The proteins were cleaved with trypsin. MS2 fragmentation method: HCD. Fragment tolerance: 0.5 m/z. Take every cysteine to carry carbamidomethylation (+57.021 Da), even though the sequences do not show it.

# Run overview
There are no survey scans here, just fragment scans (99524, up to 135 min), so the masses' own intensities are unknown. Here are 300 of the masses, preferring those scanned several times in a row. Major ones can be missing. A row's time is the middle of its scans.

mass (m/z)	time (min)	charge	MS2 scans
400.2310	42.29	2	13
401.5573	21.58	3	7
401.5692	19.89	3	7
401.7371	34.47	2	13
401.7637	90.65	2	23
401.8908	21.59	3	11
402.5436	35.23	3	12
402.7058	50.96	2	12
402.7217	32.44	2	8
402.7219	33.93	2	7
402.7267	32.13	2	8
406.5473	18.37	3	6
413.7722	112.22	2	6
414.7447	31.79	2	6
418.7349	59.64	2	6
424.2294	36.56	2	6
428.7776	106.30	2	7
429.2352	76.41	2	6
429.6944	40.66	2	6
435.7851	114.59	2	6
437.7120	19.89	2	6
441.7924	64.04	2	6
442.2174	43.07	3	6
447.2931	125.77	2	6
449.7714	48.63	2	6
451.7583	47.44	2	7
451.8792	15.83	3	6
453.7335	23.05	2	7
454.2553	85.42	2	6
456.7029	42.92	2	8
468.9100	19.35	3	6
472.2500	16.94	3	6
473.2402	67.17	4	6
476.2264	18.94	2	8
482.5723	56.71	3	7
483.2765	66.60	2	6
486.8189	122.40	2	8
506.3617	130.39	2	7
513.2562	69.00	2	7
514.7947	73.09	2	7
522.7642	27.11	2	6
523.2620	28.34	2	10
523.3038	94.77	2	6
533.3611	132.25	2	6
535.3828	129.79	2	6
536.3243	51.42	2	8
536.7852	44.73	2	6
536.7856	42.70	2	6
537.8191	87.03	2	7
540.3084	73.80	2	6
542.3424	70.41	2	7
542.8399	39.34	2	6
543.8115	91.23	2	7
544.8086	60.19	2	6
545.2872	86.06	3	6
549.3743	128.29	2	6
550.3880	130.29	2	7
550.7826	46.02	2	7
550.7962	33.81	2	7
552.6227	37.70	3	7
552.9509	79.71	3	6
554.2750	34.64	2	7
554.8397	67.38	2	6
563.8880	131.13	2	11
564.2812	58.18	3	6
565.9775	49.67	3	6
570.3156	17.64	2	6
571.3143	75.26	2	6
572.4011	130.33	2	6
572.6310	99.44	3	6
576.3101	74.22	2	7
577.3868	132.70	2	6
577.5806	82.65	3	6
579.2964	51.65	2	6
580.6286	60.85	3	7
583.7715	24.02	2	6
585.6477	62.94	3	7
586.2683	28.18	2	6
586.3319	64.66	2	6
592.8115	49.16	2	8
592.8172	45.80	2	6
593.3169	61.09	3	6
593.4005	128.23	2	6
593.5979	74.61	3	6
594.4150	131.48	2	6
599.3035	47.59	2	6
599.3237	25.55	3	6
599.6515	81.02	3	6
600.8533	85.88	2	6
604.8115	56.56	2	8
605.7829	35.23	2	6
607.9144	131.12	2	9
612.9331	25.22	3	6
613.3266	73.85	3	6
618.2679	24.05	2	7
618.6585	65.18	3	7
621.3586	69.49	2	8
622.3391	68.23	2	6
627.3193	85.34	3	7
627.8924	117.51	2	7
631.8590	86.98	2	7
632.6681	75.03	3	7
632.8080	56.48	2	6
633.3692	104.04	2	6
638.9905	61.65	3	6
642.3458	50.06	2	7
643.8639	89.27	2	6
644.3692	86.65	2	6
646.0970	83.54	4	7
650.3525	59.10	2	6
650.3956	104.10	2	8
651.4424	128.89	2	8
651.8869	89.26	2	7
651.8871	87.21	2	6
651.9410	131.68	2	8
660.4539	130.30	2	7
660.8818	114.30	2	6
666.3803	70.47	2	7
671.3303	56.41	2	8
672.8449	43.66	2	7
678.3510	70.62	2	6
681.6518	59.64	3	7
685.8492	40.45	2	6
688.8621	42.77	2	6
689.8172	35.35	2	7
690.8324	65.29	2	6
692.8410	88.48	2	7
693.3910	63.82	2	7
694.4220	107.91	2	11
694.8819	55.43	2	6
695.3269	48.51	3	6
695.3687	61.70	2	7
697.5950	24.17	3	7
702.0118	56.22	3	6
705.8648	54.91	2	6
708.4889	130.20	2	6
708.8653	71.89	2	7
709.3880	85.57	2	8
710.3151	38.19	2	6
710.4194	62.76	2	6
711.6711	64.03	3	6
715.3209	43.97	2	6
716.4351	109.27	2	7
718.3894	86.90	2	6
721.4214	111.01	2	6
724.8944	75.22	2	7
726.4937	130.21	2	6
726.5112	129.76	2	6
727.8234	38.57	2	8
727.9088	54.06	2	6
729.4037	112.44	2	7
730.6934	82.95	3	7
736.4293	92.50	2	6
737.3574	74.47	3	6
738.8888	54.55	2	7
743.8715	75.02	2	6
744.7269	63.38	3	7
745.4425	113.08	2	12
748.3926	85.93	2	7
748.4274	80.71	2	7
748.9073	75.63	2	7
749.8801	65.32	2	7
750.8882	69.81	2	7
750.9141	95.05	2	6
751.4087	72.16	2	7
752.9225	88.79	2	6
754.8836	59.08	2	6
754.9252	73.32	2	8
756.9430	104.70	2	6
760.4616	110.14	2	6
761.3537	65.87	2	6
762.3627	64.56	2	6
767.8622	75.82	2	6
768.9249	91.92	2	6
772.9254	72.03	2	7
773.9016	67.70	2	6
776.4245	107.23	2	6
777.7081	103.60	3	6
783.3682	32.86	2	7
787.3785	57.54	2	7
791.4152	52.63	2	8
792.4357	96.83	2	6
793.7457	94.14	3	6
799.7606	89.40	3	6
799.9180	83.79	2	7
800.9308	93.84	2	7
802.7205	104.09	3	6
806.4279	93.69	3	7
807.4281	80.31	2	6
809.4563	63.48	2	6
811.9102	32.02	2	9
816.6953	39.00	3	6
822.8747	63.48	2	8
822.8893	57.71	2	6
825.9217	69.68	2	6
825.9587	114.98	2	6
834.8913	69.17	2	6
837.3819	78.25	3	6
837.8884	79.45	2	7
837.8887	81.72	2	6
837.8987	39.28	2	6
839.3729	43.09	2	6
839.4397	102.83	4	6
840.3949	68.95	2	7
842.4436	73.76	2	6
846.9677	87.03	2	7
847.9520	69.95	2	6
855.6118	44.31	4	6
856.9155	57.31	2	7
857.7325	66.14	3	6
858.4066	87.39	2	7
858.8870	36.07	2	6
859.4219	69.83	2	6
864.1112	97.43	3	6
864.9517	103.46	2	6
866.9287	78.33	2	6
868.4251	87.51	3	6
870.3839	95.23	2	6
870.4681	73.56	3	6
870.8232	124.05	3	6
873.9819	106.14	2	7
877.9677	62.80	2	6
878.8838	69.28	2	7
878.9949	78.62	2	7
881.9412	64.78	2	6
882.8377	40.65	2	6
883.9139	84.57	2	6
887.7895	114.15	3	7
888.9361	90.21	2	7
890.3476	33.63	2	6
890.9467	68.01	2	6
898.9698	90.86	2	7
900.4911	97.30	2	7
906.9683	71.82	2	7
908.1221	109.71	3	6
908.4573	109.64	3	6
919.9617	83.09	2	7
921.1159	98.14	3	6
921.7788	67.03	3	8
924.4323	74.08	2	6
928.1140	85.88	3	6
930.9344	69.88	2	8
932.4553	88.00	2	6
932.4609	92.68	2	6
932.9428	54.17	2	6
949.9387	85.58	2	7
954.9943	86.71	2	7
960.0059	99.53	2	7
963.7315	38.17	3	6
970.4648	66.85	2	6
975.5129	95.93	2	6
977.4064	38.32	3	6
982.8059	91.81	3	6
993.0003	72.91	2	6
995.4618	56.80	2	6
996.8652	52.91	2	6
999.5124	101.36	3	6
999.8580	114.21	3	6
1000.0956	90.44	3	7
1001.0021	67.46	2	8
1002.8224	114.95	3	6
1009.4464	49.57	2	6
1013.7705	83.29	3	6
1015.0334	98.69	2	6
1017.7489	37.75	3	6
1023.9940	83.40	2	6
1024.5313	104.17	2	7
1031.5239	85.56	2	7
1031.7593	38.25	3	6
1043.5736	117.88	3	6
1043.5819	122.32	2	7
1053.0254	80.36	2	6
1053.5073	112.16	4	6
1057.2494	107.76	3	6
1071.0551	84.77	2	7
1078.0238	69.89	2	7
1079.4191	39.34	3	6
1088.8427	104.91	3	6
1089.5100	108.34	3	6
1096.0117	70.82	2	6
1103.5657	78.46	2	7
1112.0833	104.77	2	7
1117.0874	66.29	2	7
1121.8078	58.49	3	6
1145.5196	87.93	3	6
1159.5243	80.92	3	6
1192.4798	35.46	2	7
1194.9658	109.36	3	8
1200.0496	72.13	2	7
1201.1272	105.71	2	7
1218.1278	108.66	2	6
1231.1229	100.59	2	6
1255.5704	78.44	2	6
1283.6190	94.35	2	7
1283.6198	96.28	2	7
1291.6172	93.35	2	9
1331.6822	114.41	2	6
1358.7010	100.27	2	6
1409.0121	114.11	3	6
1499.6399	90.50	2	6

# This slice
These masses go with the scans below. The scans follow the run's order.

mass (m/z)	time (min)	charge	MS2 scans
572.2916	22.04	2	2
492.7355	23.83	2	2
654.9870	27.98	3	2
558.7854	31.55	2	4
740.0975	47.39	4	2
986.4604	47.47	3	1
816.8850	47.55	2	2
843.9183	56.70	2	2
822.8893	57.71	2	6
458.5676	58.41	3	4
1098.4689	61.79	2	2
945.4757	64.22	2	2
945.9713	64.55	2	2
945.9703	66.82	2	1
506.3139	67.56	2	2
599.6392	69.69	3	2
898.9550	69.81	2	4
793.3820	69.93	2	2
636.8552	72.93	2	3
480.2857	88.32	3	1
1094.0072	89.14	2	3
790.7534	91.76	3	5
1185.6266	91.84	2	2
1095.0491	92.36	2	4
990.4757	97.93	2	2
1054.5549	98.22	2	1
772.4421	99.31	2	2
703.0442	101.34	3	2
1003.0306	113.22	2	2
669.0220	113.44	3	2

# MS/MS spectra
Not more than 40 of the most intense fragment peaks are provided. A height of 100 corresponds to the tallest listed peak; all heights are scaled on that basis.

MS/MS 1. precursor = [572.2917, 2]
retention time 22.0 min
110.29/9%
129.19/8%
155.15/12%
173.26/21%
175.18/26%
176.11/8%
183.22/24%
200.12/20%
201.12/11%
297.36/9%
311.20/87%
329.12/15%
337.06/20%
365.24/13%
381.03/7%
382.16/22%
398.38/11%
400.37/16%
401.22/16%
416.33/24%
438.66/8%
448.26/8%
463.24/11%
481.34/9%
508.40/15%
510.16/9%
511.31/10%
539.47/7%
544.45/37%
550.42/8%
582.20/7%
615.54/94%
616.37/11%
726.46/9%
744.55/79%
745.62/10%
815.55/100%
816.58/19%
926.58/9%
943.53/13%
Rank 1: EAQAEAQQIR (confidence 0.99)
Ion assignments: y1 175.18; y3 416.33; y4 544.45; y5 615.54; y6 744.55; y7 815.55; y8 943.53; b3 329.12; b4 400.37; y3-H2O 398.38; y6-H2O 726.46; y8-NH3 926.58; b2-H2O 183.22; b3-H2O 311.20; b4-H2O 382.16; b5-H2O 511.31; b6-H2O 582.20; a2 173.26; y5 13C 616.37; y6 13C 745.62; y7 13C 816.58

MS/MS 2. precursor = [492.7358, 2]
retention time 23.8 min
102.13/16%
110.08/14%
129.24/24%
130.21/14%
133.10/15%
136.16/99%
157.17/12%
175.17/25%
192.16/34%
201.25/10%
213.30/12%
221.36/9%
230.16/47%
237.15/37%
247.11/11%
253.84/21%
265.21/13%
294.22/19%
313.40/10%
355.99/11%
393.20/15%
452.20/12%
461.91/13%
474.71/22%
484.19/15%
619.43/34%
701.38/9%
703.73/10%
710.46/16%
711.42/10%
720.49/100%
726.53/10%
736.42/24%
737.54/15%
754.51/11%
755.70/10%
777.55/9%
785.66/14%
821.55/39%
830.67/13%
Rank 1: YTTSEVER (confidence 0.98)
Ion assignments: y1 175.17; y5 619.43; y6 720.49; y7 821.55; b2 265.21; y1-H2O 157.17; b2-H2O 247.11; a2 237.15

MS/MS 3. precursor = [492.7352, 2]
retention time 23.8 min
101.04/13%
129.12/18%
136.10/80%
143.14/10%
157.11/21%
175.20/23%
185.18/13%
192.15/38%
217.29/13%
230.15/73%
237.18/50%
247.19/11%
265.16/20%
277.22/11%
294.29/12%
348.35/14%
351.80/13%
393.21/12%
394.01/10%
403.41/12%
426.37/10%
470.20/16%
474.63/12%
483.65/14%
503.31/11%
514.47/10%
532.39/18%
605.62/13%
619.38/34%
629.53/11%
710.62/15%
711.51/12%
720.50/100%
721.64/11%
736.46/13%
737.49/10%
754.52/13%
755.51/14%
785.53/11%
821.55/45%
Same precursor as scan 2 and at about the same time. Recurring here: that scan's b2, y1, y5, y6 and y7.
Rank 1: YTTSEVER (confidence 0.99)
Ion assignments: y1 175.20; y3 403.41; y4 532.39; y5 619.38; y6 720.50; y7 821.55; b2 265.16; y1-H2O 157.11; b2-H2O 247.19; a2 237.18; y6 13C 721.64

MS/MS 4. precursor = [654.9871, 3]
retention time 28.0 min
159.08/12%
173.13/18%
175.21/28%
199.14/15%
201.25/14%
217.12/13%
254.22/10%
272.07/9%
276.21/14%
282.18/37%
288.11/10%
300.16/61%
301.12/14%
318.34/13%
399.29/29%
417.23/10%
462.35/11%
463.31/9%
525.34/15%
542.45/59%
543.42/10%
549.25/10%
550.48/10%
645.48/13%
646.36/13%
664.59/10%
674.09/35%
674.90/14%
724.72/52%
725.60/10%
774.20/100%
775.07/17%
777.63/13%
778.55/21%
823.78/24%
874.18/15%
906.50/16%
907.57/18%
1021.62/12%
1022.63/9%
Rank 1: DTTVVTGTTTTNNDPNRR (confidence 0.90)
Ion assignments: y1 175.21; y4 542.45; y11²⁺ 645.48; y12²⁺ 674.09; y13²⁺ 724.72; y14²⁺ 774.20; y15²⁺ 823.78; y16²⁺ 874.18; b2 217.12; b3 318.34; b4 417.23; y4-NH3 525.34; b2-H2O 199.14; b3-H2O 300.16; b4-H2O 399.29; y4 13C 543.42

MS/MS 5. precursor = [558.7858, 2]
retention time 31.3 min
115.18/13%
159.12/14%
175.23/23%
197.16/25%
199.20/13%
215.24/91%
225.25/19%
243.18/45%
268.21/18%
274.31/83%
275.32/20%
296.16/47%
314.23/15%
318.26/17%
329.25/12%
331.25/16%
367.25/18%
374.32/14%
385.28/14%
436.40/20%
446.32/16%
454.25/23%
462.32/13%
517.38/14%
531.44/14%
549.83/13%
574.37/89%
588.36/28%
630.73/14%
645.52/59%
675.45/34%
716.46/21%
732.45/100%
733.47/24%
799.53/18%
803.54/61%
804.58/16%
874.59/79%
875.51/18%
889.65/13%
Rank 1: ELAASAGAGDVR (confidence 0.99)
Ion assignments: y1 175.23; y2 274.31; y4 446.32; y5 517.38; y6 574.37; y7 645.52; y8 732.45; y9 803.54; y10 874.59; b2 243.18; b3 314.23; b4 385.28; b2-H2O 225.25; b5-H2O 454.25; a2 215.24; precursor-H2O²⁺ 549.83; y8 13C 733.47; y9 13C 804.58; y10 13C 875.51

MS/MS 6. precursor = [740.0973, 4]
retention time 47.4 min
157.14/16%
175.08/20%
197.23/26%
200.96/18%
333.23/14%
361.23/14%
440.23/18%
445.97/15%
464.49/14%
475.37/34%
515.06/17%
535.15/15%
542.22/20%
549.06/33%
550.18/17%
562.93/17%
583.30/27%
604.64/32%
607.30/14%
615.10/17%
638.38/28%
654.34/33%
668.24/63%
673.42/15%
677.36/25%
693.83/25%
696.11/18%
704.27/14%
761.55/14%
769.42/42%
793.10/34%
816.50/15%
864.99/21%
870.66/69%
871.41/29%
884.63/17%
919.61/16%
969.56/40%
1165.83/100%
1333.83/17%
Rank 1: VGDKDTGPNTGGM(+15.99)GAYSPAPVVTDDVHQR (confidence 0.99)
Ion assignments: y1 175.08; y3 440.23; y5 654.34; y6 769.42; y7 870.66; y8 969.56; y9²⁺ 535.15; y10 1165.83; y10²⁺ 583.30; y12 1333.83; b2 157.14; b4²⁺ 200.96; b5 515.06; b7 673.42; b9 884.63

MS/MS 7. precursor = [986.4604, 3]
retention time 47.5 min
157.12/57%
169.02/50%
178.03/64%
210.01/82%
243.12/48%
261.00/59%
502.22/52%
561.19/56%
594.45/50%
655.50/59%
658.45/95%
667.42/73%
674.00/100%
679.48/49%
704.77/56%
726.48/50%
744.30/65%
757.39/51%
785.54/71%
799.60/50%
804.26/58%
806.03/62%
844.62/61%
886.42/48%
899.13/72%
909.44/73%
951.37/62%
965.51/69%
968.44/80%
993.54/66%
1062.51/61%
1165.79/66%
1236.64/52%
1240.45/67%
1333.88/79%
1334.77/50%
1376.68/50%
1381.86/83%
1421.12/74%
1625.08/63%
Rank 1: VGDKDTGPNTGGM(+15.99)GAYSPAPVVTDDVHQR (confidence 0.60); alternatively other (confidence 0.40)
Ion assignments: y10 1165.79; y11 1236.64; y12 1333.88; y13 1421.12; b17 1625.08; b7-H2O 655.50; y12 13C 1334.77

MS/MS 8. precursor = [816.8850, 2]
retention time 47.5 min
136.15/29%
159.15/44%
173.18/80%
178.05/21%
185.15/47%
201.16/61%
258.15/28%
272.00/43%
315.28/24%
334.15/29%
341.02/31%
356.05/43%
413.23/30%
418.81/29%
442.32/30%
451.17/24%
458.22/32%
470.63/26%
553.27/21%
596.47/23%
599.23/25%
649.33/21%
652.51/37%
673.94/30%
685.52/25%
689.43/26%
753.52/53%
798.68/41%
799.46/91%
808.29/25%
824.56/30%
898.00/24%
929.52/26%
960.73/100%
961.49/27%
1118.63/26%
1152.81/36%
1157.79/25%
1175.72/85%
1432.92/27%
Rank 1: TVAWGGTPSEDQASAR (confidence 0.90)
Ion assignments: y9 960.73; y11 1118.63; y12 1175.72; y14 1432.92; b2 201.16; b3 272.00; b4 458.22; y3-H2O 315.28; a2 173.18; precursor-H2O²⁺ 808.29; imm(W) 159.15

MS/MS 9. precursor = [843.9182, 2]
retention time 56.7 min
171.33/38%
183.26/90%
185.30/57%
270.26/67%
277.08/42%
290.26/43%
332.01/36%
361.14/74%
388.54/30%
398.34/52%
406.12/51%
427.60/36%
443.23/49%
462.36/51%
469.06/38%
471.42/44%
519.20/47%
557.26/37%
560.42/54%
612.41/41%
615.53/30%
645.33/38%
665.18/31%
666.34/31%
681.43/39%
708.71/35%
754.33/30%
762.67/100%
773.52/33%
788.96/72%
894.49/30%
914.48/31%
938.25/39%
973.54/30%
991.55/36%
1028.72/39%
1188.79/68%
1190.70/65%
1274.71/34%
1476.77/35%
Rank 1: none found

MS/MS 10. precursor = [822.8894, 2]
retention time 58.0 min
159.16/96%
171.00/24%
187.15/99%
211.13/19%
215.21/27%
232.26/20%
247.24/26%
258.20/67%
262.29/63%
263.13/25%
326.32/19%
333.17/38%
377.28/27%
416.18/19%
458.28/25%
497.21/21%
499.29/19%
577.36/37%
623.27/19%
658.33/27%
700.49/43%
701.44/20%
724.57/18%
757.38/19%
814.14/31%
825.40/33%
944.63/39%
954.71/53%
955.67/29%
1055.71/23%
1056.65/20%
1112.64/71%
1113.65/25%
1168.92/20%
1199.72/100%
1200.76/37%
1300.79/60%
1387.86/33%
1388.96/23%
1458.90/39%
Rank 1: SVASTSGTETFSLDSR (confidence 0.99)
Ion assignments: y2 262.29; y3 377.28; y5 577.36; y6 724.57; y7 825.40; y8 954.71; y9 1055.71; y10 1112.64; y11 1199.72; y12 1300.79; y13 1387.86; y14 1458.90; b2 187.15; b3 258.20; a2 159.16; precursor-H2O²⁺ 814.14; y8 13C 955.67; y10 13C 1113.65; y11 13C 1200.76; y13 13C 1388.96

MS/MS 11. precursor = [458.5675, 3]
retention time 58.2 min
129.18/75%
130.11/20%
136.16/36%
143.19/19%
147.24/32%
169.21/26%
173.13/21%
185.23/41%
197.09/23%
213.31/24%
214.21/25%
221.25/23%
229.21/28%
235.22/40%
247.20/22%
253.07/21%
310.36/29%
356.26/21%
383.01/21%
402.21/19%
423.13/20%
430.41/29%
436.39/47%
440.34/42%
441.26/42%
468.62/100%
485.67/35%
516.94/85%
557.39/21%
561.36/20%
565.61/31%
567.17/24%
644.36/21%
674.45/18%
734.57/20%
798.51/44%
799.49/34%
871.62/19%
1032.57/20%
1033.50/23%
Rank 1: GAVNPHDLLM(+15.99)YK (confidence 0.98)
Ion assignments: y1 147.24; y2 310.36; y3²⁺ 229.21; y6 798.51; y7²⁺ 468.62; y8 1032.57; y8²⁺ 516.94; y9³⁺ 383.01; b2 129.18; imm(Y) 136.16

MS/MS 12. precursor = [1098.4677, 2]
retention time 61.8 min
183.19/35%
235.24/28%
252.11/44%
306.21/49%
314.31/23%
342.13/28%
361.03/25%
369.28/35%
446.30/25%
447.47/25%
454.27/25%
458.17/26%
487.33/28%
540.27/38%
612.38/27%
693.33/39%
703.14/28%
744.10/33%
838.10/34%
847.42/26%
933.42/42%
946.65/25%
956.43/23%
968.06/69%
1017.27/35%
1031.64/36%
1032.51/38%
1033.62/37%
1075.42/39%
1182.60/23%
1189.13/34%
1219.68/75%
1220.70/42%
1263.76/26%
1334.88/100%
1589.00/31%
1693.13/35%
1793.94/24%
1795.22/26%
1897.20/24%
Rank 1: GSCPTSGDVDTGQGCWNQLR with an M+1 precursor (confidence 0.80); alternatively other (confidence 0.20)
Ion assignments: y7 933.42; y10 1219.68; y11 1334.88; y15 1693.13; y16 1793.94; y10 13C 1220.70

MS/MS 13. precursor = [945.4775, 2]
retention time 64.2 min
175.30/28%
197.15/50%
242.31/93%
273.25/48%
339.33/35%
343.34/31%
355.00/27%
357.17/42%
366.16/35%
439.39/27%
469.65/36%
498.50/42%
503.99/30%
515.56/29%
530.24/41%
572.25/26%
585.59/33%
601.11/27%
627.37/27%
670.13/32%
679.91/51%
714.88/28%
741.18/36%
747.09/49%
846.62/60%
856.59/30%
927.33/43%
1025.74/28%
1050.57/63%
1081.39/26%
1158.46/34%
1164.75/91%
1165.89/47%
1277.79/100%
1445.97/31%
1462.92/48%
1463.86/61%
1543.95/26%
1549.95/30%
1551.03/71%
Rank 1: AAVVSGQLNGFNSDQNLR (confidence 0.99)
Ion assignments: y1 175.30; y4 530.24; y7 846.62; y9 1050.57; y10 1164.75; y11 1277.79; y13 1462.92; y14 1549.95; b3 242.31; y5-H2O 627.37; y10 13C 1165.89

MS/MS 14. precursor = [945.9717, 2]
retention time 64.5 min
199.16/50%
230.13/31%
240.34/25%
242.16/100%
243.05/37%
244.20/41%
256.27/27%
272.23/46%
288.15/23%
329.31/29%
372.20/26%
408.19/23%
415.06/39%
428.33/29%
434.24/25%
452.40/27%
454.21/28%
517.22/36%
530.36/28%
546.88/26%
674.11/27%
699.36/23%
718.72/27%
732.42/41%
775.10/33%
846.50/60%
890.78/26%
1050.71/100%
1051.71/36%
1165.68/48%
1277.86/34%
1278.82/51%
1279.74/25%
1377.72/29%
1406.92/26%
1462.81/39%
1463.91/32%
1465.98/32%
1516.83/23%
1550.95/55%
Relative to scan 13, the neutral mass is about 0.99 Da heavier. The peaks in common include scan 13's b3, y4, y7 and y9.
Rank 1: AAVVSGQLN(+0.98)GFNSDQNLR (confidence 0.95)
Ion assignments: y2 288.15; y4 530.36; y6 732.42; y7 846.50; y9 1050.71; y10 1165.68; y11 1278.82; y12 1406.92; y14 1550.95; b3 242.16; b5 428.33; y9 13C 1051.71; y11 13C 1279.74

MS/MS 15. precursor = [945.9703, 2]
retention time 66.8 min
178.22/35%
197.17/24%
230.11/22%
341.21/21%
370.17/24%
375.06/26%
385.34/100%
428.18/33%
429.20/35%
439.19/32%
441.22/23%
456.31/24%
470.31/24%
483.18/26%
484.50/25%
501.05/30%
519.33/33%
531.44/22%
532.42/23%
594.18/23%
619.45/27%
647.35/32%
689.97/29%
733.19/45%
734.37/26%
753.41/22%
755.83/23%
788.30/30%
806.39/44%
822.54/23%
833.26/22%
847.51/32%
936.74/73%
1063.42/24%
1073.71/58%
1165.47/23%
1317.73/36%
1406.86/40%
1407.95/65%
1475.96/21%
Rank 1: AAVVSGQLNGFNSDQ(+0.98)NLR (confidence 0.45); alternatively AAVVSGQLNGFNSDQN(+0.98)LR (confidence 0.20); alternatively other (confidence 0.35)
Ion assignments for the leading candidate: y4 531.44; y6 733.19; y7 847.51; y10 1165.47; y12 1406.86; b4 341.21; b5 428.18; b9-H2O 822.54; precursor-H2O²⁺ 936.74; y6 13C 734.37

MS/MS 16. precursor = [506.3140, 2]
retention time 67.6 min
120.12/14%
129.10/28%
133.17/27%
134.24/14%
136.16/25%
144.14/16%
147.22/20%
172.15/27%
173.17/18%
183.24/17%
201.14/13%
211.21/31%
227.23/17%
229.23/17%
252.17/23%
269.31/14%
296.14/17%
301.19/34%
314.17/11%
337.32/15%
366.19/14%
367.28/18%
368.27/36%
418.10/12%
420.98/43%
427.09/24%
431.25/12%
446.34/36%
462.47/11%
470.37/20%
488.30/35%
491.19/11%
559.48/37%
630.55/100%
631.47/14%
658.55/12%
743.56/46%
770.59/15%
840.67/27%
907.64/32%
Rank 1: NGPLAISLVK (confidence 0.99)
Ion assignments: y1 147.22; y4 446.34; y5 559.48; y6 630.55; y7 743.56; y8 840.67; y8²⁺ 420.98; b2 172.15; b3 269.31; y1-H2O 129.10; y2-NH3 229.23; b3-NH3 252.17; a2 144.14; y6 13C 631.47

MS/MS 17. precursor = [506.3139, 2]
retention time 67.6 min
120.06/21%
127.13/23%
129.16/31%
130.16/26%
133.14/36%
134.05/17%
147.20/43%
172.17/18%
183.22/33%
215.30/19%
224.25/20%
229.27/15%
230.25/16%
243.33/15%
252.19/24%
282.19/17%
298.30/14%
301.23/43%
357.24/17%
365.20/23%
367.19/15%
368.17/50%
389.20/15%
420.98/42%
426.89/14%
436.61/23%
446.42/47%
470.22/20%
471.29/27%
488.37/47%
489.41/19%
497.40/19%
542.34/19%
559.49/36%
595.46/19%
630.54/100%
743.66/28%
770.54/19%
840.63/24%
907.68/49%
The same precursor as scan 16 and at about the same time. Shared peaks include scan 16's b2, y1, y4, y5, y6, y7, y8 and y8²⁺.
Rank 1: NGPLAISLVK (confidence 0.99)
Ion assignments: y1 147.20; y4 446.42; y5 559.49; y6 630.54; y7 743.66; y8 840.63; y8²⁺ 420.98; b2 172.17; y1-H2O 129.16; y2-NH3 229.27; b3-NH3 252.19; b4-NH3 365.20; precursor-H2O²⁺ 497.40

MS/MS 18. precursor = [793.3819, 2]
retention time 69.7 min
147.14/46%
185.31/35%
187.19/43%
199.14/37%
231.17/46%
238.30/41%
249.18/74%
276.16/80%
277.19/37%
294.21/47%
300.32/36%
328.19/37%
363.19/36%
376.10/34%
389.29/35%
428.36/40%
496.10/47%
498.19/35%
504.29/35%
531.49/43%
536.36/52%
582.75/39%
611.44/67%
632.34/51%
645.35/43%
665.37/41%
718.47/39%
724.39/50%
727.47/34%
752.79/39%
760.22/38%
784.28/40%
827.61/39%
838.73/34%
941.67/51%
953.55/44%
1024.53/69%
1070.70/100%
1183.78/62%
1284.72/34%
Rank 1: GPM(+15.99)TLENYQFIEK (confidence 0.99)
Ion assignments: y1 147.14; y2 276.16; y3 389.29; y4 536.36; y6 827.61; y7 941.67; y8 1070.70; y9 1183.78; y10 1284.72; b6 645.35; precursor-H2O²⁺ 784.28

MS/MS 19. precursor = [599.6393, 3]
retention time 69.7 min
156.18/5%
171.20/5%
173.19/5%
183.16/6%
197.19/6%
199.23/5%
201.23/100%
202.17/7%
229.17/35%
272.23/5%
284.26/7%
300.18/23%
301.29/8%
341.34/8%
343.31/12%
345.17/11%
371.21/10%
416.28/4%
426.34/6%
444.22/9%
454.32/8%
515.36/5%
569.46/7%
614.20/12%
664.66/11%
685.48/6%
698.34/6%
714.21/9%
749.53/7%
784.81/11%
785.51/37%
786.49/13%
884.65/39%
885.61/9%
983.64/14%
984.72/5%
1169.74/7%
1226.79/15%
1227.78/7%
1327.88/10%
Rank 1: DIAAVTGGEVVSEDLGHK (confidence 0.99)
Ion assignments: y2 284.26; y3 341.34; y3²⁺ 171.20; y4 454.32; y5 569.46; y6 698.34; y7 785.51; y8 884.65; y9 983.64; y11 1169.74; y12 1226.79; y12²⁺ 614.20; y13 1327.88; y13²⁺ 664.66; y14²⁺ 714.21; y15²⁺ 749.53; y16²⁺ 784.81; b2 229.17; b3 300.18; b4 371.21; b8 685.48; a2 201.23; a3 272.23; a4 or b8²⁺ 343.31; y7 13C 786.49; y8 13C 885.61; y9 13C 984.72; y12 13C 1227.78

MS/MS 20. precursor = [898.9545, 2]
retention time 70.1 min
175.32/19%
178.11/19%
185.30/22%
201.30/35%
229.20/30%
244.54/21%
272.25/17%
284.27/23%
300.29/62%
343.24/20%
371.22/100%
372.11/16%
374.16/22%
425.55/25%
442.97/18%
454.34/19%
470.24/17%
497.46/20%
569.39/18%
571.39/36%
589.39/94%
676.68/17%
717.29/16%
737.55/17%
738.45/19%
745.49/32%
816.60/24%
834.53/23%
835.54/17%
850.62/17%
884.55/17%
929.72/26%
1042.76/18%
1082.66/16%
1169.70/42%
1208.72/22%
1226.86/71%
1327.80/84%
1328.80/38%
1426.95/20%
Same neutral mass as scan 19, at another charge and at about the same time. The peaks in common include scan 19's b4, y2, y4, y5, y8, y11, y12 and y13.
Rank 1: DIAAVTGGEVVSEDLGHK (confidence 0.99)
Ion assignments: y2 284.27; y4 454.34; y5 569.39; y8 884.55; y11 1169.70; y12 1226.86; y13 1327.80; y14 1426.95; b2 229.20; b3 300.29; b4 371.22; b5 470.24; b6 571.39; y12-H2O 1208.72; a2 201.30; a3 272.25; a4 343.24; b4 13C 372.11; y13 13C 1328.80

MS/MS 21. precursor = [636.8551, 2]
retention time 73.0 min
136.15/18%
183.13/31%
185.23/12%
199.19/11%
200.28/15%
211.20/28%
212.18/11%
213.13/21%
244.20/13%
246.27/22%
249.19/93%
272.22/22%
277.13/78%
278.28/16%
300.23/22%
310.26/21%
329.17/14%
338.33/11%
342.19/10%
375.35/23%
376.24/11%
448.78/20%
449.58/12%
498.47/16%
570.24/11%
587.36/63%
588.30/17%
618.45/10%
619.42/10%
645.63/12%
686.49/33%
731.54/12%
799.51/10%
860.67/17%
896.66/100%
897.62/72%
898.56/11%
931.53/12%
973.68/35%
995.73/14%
Rank 1: YIVPIVPDEAR with an M+1 precursor (confidence 0.99)
Ion assignments: y2 246.27; y3 375.35; y5 587.36; y6 686.49; y7 799.51; y8 896.66; y8²⁺ 448.78; y9 995.73; y9²⁺ 498.47; b2 277.13; a2 249.19; y5 13C 588.30

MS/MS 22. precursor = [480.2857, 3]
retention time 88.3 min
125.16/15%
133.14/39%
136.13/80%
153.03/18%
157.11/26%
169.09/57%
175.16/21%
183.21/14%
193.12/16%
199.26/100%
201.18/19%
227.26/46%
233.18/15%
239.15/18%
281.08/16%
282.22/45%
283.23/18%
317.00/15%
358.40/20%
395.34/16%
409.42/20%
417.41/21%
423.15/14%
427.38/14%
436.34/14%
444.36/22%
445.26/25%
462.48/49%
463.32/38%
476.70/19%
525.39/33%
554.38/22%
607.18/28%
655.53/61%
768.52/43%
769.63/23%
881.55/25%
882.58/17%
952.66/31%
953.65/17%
Rank 1: LLYPALLTHIER (confidence 0.99)
Ion assignments: y1 175.16; y3 417.41; y4 554.38; y5 655.53; y6 768.52; y7 881.55; y8 952.66; y8²⁺ 476.70; y9²⁺ 525.39; y10²⁺ 607.18; b2 227.26; y1-H2O 157.11; a2 199.26; imm(Y) 136.13; y6 13C 769.63; y7 13C 882.58; y8 13C 953.65

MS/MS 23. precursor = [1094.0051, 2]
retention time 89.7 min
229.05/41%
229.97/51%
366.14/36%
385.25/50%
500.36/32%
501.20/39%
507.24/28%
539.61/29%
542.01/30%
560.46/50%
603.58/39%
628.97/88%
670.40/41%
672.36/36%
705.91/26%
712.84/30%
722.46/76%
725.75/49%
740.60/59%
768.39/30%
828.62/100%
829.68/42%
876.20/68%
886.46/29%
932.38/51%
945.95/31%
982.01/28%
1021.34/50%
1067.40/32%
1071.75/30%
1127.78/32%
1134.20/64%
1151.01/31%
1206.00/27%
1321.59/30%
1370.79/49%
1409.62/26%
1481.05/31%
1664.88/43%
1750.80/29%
Rank 1: none found

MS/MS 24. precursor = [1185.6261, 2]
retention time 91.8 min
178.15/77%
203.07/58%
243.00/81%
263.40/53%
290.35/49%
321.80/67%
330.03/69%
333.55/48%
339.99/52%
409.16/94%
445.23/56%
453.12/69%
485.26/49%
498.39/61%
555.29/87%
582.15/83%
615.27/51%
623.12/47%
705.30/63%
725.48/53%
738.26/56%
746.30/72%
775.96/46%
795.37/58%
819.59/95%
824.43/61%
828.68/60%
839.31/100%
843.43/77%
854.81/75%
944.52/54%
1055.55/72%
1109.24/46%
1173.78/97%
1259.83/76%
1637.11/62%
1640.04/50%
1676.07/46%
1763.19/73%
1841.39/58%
Rank 1: AELLAGVQWPEQPPLPERPDK (confidence 0.90)
Ion assignments: y7 854.81; y13²⁺ 795.37; b5 498.39; b6 555.29

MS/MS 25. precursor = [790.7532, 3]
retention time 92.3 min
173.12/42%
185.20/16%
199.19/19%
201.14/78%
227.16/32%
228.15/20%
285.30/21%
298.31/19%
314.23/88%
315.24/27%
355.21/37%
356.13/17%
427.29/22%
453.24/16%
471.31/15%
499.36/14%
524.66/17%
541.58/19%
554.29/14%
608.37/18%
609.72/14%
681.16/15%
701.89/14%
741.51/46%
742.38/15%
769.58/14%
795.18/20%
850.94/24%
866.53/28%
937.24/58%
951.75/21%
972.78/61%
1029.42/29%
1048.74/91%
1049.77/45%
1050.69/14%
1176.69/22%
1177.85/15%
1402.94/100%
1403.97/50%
Rank 1: AELLAGVQWPEQPPLPERPDK (confidence 0.99)
Ion assignments: y6 741.51; y8 951.75; y9 1048.74; y10 1176.69; y12 1402.94; y13²⁺ 795.18; y16²⁺ 937.24; y17²⁺ 972.78; y18²⁺ 1029.42; b2 201.14; b3 314.23; b4 427.29; a2 173.12; y6 13C 742.38; y9 13C 1049.77; y10 13C 1177.85; y12 13C 1403.97

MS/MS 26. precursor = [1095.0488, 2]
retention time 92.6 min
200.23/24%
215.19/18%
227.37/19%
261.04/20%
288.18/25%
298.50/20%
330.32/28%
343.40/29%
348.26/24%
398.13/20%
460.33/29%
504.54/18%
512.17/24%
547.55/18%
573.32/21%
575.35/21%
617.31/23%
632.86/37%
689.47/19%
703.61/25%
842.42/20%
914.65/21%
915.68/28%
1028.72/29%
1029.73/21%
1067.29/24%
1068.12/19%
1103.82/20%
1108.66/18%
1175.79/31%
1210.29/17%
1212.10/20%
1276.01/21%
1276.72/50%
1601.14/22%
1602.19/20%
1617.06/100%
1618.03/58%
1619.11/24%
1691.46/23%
Rank 1: LLAQM(+15.99)PENTFNPAELDTLR (confidence 0.99)
Ion assignments: y2 288.18; y4 504.54; y5 617.31; y8 914.65; y9 1028.72; y10 1175.79; y11 1276.72; y14 1617.06; b2 227.37; b3 298.50; b5 573.32; y9 13C 1029.73; y14 13C 1618.03

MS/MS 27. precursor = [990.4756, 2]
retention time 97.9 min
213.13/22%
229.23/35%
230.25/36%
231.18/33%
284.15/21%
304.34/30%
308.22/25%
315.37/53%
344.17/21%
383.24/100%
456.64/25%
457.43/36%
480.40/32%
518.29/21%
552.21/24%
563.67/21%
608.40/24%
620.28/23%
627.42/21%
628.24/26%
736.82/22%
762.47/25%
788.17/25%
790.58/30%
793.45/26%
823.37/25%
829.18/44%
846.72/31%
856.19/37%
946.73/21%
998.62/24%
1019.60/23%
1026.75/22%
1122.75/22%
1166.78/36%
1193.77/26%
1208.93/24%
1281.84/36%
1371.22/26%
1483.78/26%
Rank 1: LNNDLEDTEITLEGFEK (confidence 0.90)
Ion assignments: y4 480.40; y7 823.37; y10 1166.78; y11 1281.84; y13²⁺ 762.47; b4 457.43; b9-H2O 1026.75; b13-NH3 1483.78

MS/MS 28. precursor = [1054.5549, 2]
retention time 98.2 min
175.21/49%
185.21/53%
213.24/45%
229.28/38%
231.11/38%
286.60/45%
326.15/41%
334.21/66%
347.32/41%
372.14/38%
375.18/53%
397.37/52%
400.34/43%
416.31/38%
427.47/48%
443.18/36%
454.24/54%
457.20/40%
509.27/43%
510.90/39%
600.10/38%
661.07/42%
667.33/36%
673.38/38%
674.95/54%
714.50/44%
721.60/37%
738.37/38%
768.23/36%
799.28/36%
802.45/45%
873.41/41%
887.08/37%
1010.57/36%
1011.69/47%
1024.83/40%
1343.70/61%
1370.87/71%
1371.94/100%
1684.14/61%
Rank 1: IVIVANGAPYGSESLFN(+0.98)SLR (confidence 0.85); alternatively other (confidence 0.15)
Ion assignments: y1 175.21; y3 375.18; y12 1370.87; y16 1684.14; b2 213.24; b3 326.15; b7 667.33; b8 738.37; a2 185.21; y13²⁺ or b8-NH3 721.60

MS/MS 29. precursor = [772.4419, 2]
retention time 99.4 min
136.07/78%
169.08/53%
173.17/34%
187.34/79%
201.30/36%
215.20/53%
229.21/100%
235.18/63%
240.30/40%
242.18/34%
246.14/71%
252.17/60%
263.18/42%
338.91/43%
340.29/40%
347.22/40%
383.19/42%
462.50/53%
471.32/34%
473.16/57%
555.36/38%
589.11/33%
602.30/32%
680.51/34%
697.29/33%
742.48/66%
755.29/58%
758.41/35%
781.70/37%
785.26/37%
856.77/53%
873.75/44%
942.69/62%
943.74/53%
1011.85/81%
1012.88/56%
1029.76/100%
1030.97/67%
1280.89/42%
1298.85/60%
Rank 1: APAPPPARPKSQTPK with an M+1 precursor (confidence 0.99)
Ion assignments: y4 473.16; y7 785.26; y8²⁺ 471.32; y10²⁺ 555.36; b2 169.08; b3 240.30; b7 602.30; b8 758.41

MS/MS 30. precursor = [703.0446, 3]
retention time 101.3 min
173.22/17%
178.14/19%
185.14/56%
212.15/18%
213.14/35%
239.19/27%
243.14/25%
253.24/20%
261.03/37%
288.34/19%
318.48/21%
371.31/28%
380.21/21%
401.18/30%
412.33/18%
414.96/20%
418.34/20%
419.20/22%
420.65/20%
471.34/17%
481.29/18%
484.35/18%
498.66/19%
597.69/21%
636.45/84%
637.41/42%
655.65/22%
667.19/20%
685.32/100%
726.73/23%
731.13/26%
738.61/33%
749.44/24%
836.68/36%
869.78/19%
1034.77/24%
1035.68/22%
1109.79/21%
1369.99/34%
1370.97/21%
Rank 1: IVIVANGAPYGSESLFNSLR (confidence 0.90)
Ion assignments: y2 288.34; y5 636.45; y7 836.68; y7²⁺ 419.20; y10 1109.79; y12 1369.99; y12²⁺ 685.32; b2 213.14; b8 738.61; y4-H2O 471.34; y9-H2O 1034.77; a2 185.14; y6 or y14²⁺ 749.44; y5 13C 637.41; y12 13C 1370.97

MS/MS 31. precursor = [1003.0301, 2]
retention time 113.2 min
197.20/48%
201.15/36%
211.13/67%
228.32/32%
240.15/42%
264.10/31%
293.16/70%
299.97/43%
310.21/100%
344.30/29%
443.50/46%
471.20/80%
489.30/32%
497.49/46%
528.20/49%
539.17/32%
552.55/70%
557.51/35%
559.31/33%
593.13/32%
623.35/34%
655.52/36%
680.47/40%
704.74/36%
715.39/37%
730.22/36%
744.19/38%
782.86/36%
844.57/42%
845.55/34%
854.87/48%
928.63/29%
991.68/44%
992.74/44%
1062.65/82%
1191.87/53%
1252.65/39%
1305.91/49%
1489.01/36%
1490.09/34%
Rank 1: YEVPVIIEAFPETLAGEK (confidence 0.90)
Ion assignments: y8 844.57; y9 991.68; y10 1062.65; y11 1191.87; b2 293.16; b4 489.30; b13 1489.01; b13 13C 1490.09

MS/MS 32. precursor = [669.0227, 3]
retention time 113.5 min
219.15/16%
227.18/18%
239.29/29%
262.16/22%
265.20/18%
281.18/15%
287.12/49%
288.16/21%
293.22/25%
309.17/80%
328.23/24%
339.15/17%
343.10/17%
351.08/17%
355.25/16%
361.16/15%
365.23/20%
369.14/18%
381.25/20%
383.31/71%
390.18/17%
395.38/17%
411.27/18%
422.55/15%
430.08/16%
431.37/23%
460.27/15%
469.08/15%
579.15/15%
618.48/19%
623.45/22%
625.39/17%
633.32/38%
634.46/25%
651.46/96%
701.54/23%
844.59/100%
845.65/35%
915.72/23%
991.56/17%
The same neutral mass as scan 31, in a different charge state and at about the same time. Recurring here: scan 31's b2, y8 and y9.
Rank 1: YEVPVIIEAFPETLAGEK (confidence 0.90)
Ion assignments: y6 618.48; y8 844.59; y9 991.56; b2 293.22; b6 701.54; a2 265.20; y8 13C 845.65

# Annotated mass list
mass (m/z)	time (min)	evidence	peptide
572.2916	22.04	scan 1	EAQAEAQQIR
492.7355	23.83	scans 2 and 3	YTTSEVER
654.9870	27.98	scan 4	DTTVVTGTTTTNNDPNRR
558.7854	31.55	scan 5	ELAASAGAGDVR
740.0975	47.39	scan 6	VGDKDTGPNTGGM(+15.99)GAYSPAPVVTDDVHQR
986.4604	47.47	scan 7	VGDKDTGPNTGGM(+15.99)GAYSPAPVVTDDVHQR (uncertain)
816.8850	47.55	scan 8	TVAWGGTPSEDQASAR
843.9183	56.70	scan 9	unknown
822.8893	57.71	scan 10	SVASTSGTETFSLDSR
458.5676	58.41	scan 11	GAVNPHDLLM(+15.99)YK
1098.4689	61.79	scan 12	GSCPTSGDVDTGQGCWNQLR with an M+1 precursor (uncertain)
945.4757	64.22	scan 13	AAVVSGQLNGFNSDQNLR
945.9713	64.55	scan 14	AAVVSGQLN(+0.98)GFNSDQNLR
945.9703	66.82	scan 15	AAVVSGQLNGFNSDQ(+0.98)NLR (only a guess)
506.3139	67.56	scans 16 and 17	NGPLAISLVK
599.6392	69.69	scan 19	DIAAVTGGEVVSEDLGHK
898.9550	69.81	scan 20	DIAAVTGGEVVSEDLGHK
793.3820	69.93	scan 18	GPM(+15.99)TLENYQFIEK
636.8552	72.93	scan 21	YIVPIVPDEAR with an M+1 precursor
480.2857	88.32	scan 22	LLYPALLTHIER
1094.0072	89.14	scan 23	unknown
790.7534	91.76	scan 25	AELLAGVQWPEQPPLPERPDK
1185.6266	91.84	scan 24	AELLAGVQWPEQPPLPERPDK
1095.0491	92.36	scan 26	LLAQM(+15.99)PENTFNPAELDTLR
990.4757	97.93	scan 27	LNNDLEDTEITLEGFEK
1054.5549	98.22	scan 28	IVIVANGAPYGSESLFN(+0.98)SLR
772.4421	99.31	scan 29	APAPPPARPKSQTPK with an M+1 precursor
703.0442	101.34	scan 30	IVIVANGAPYGSESLFNSLR
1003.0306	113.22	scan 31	YEVPVIIEAFPETLAGEK
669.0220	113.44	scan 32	YEVPVIIEAFPETLAGEK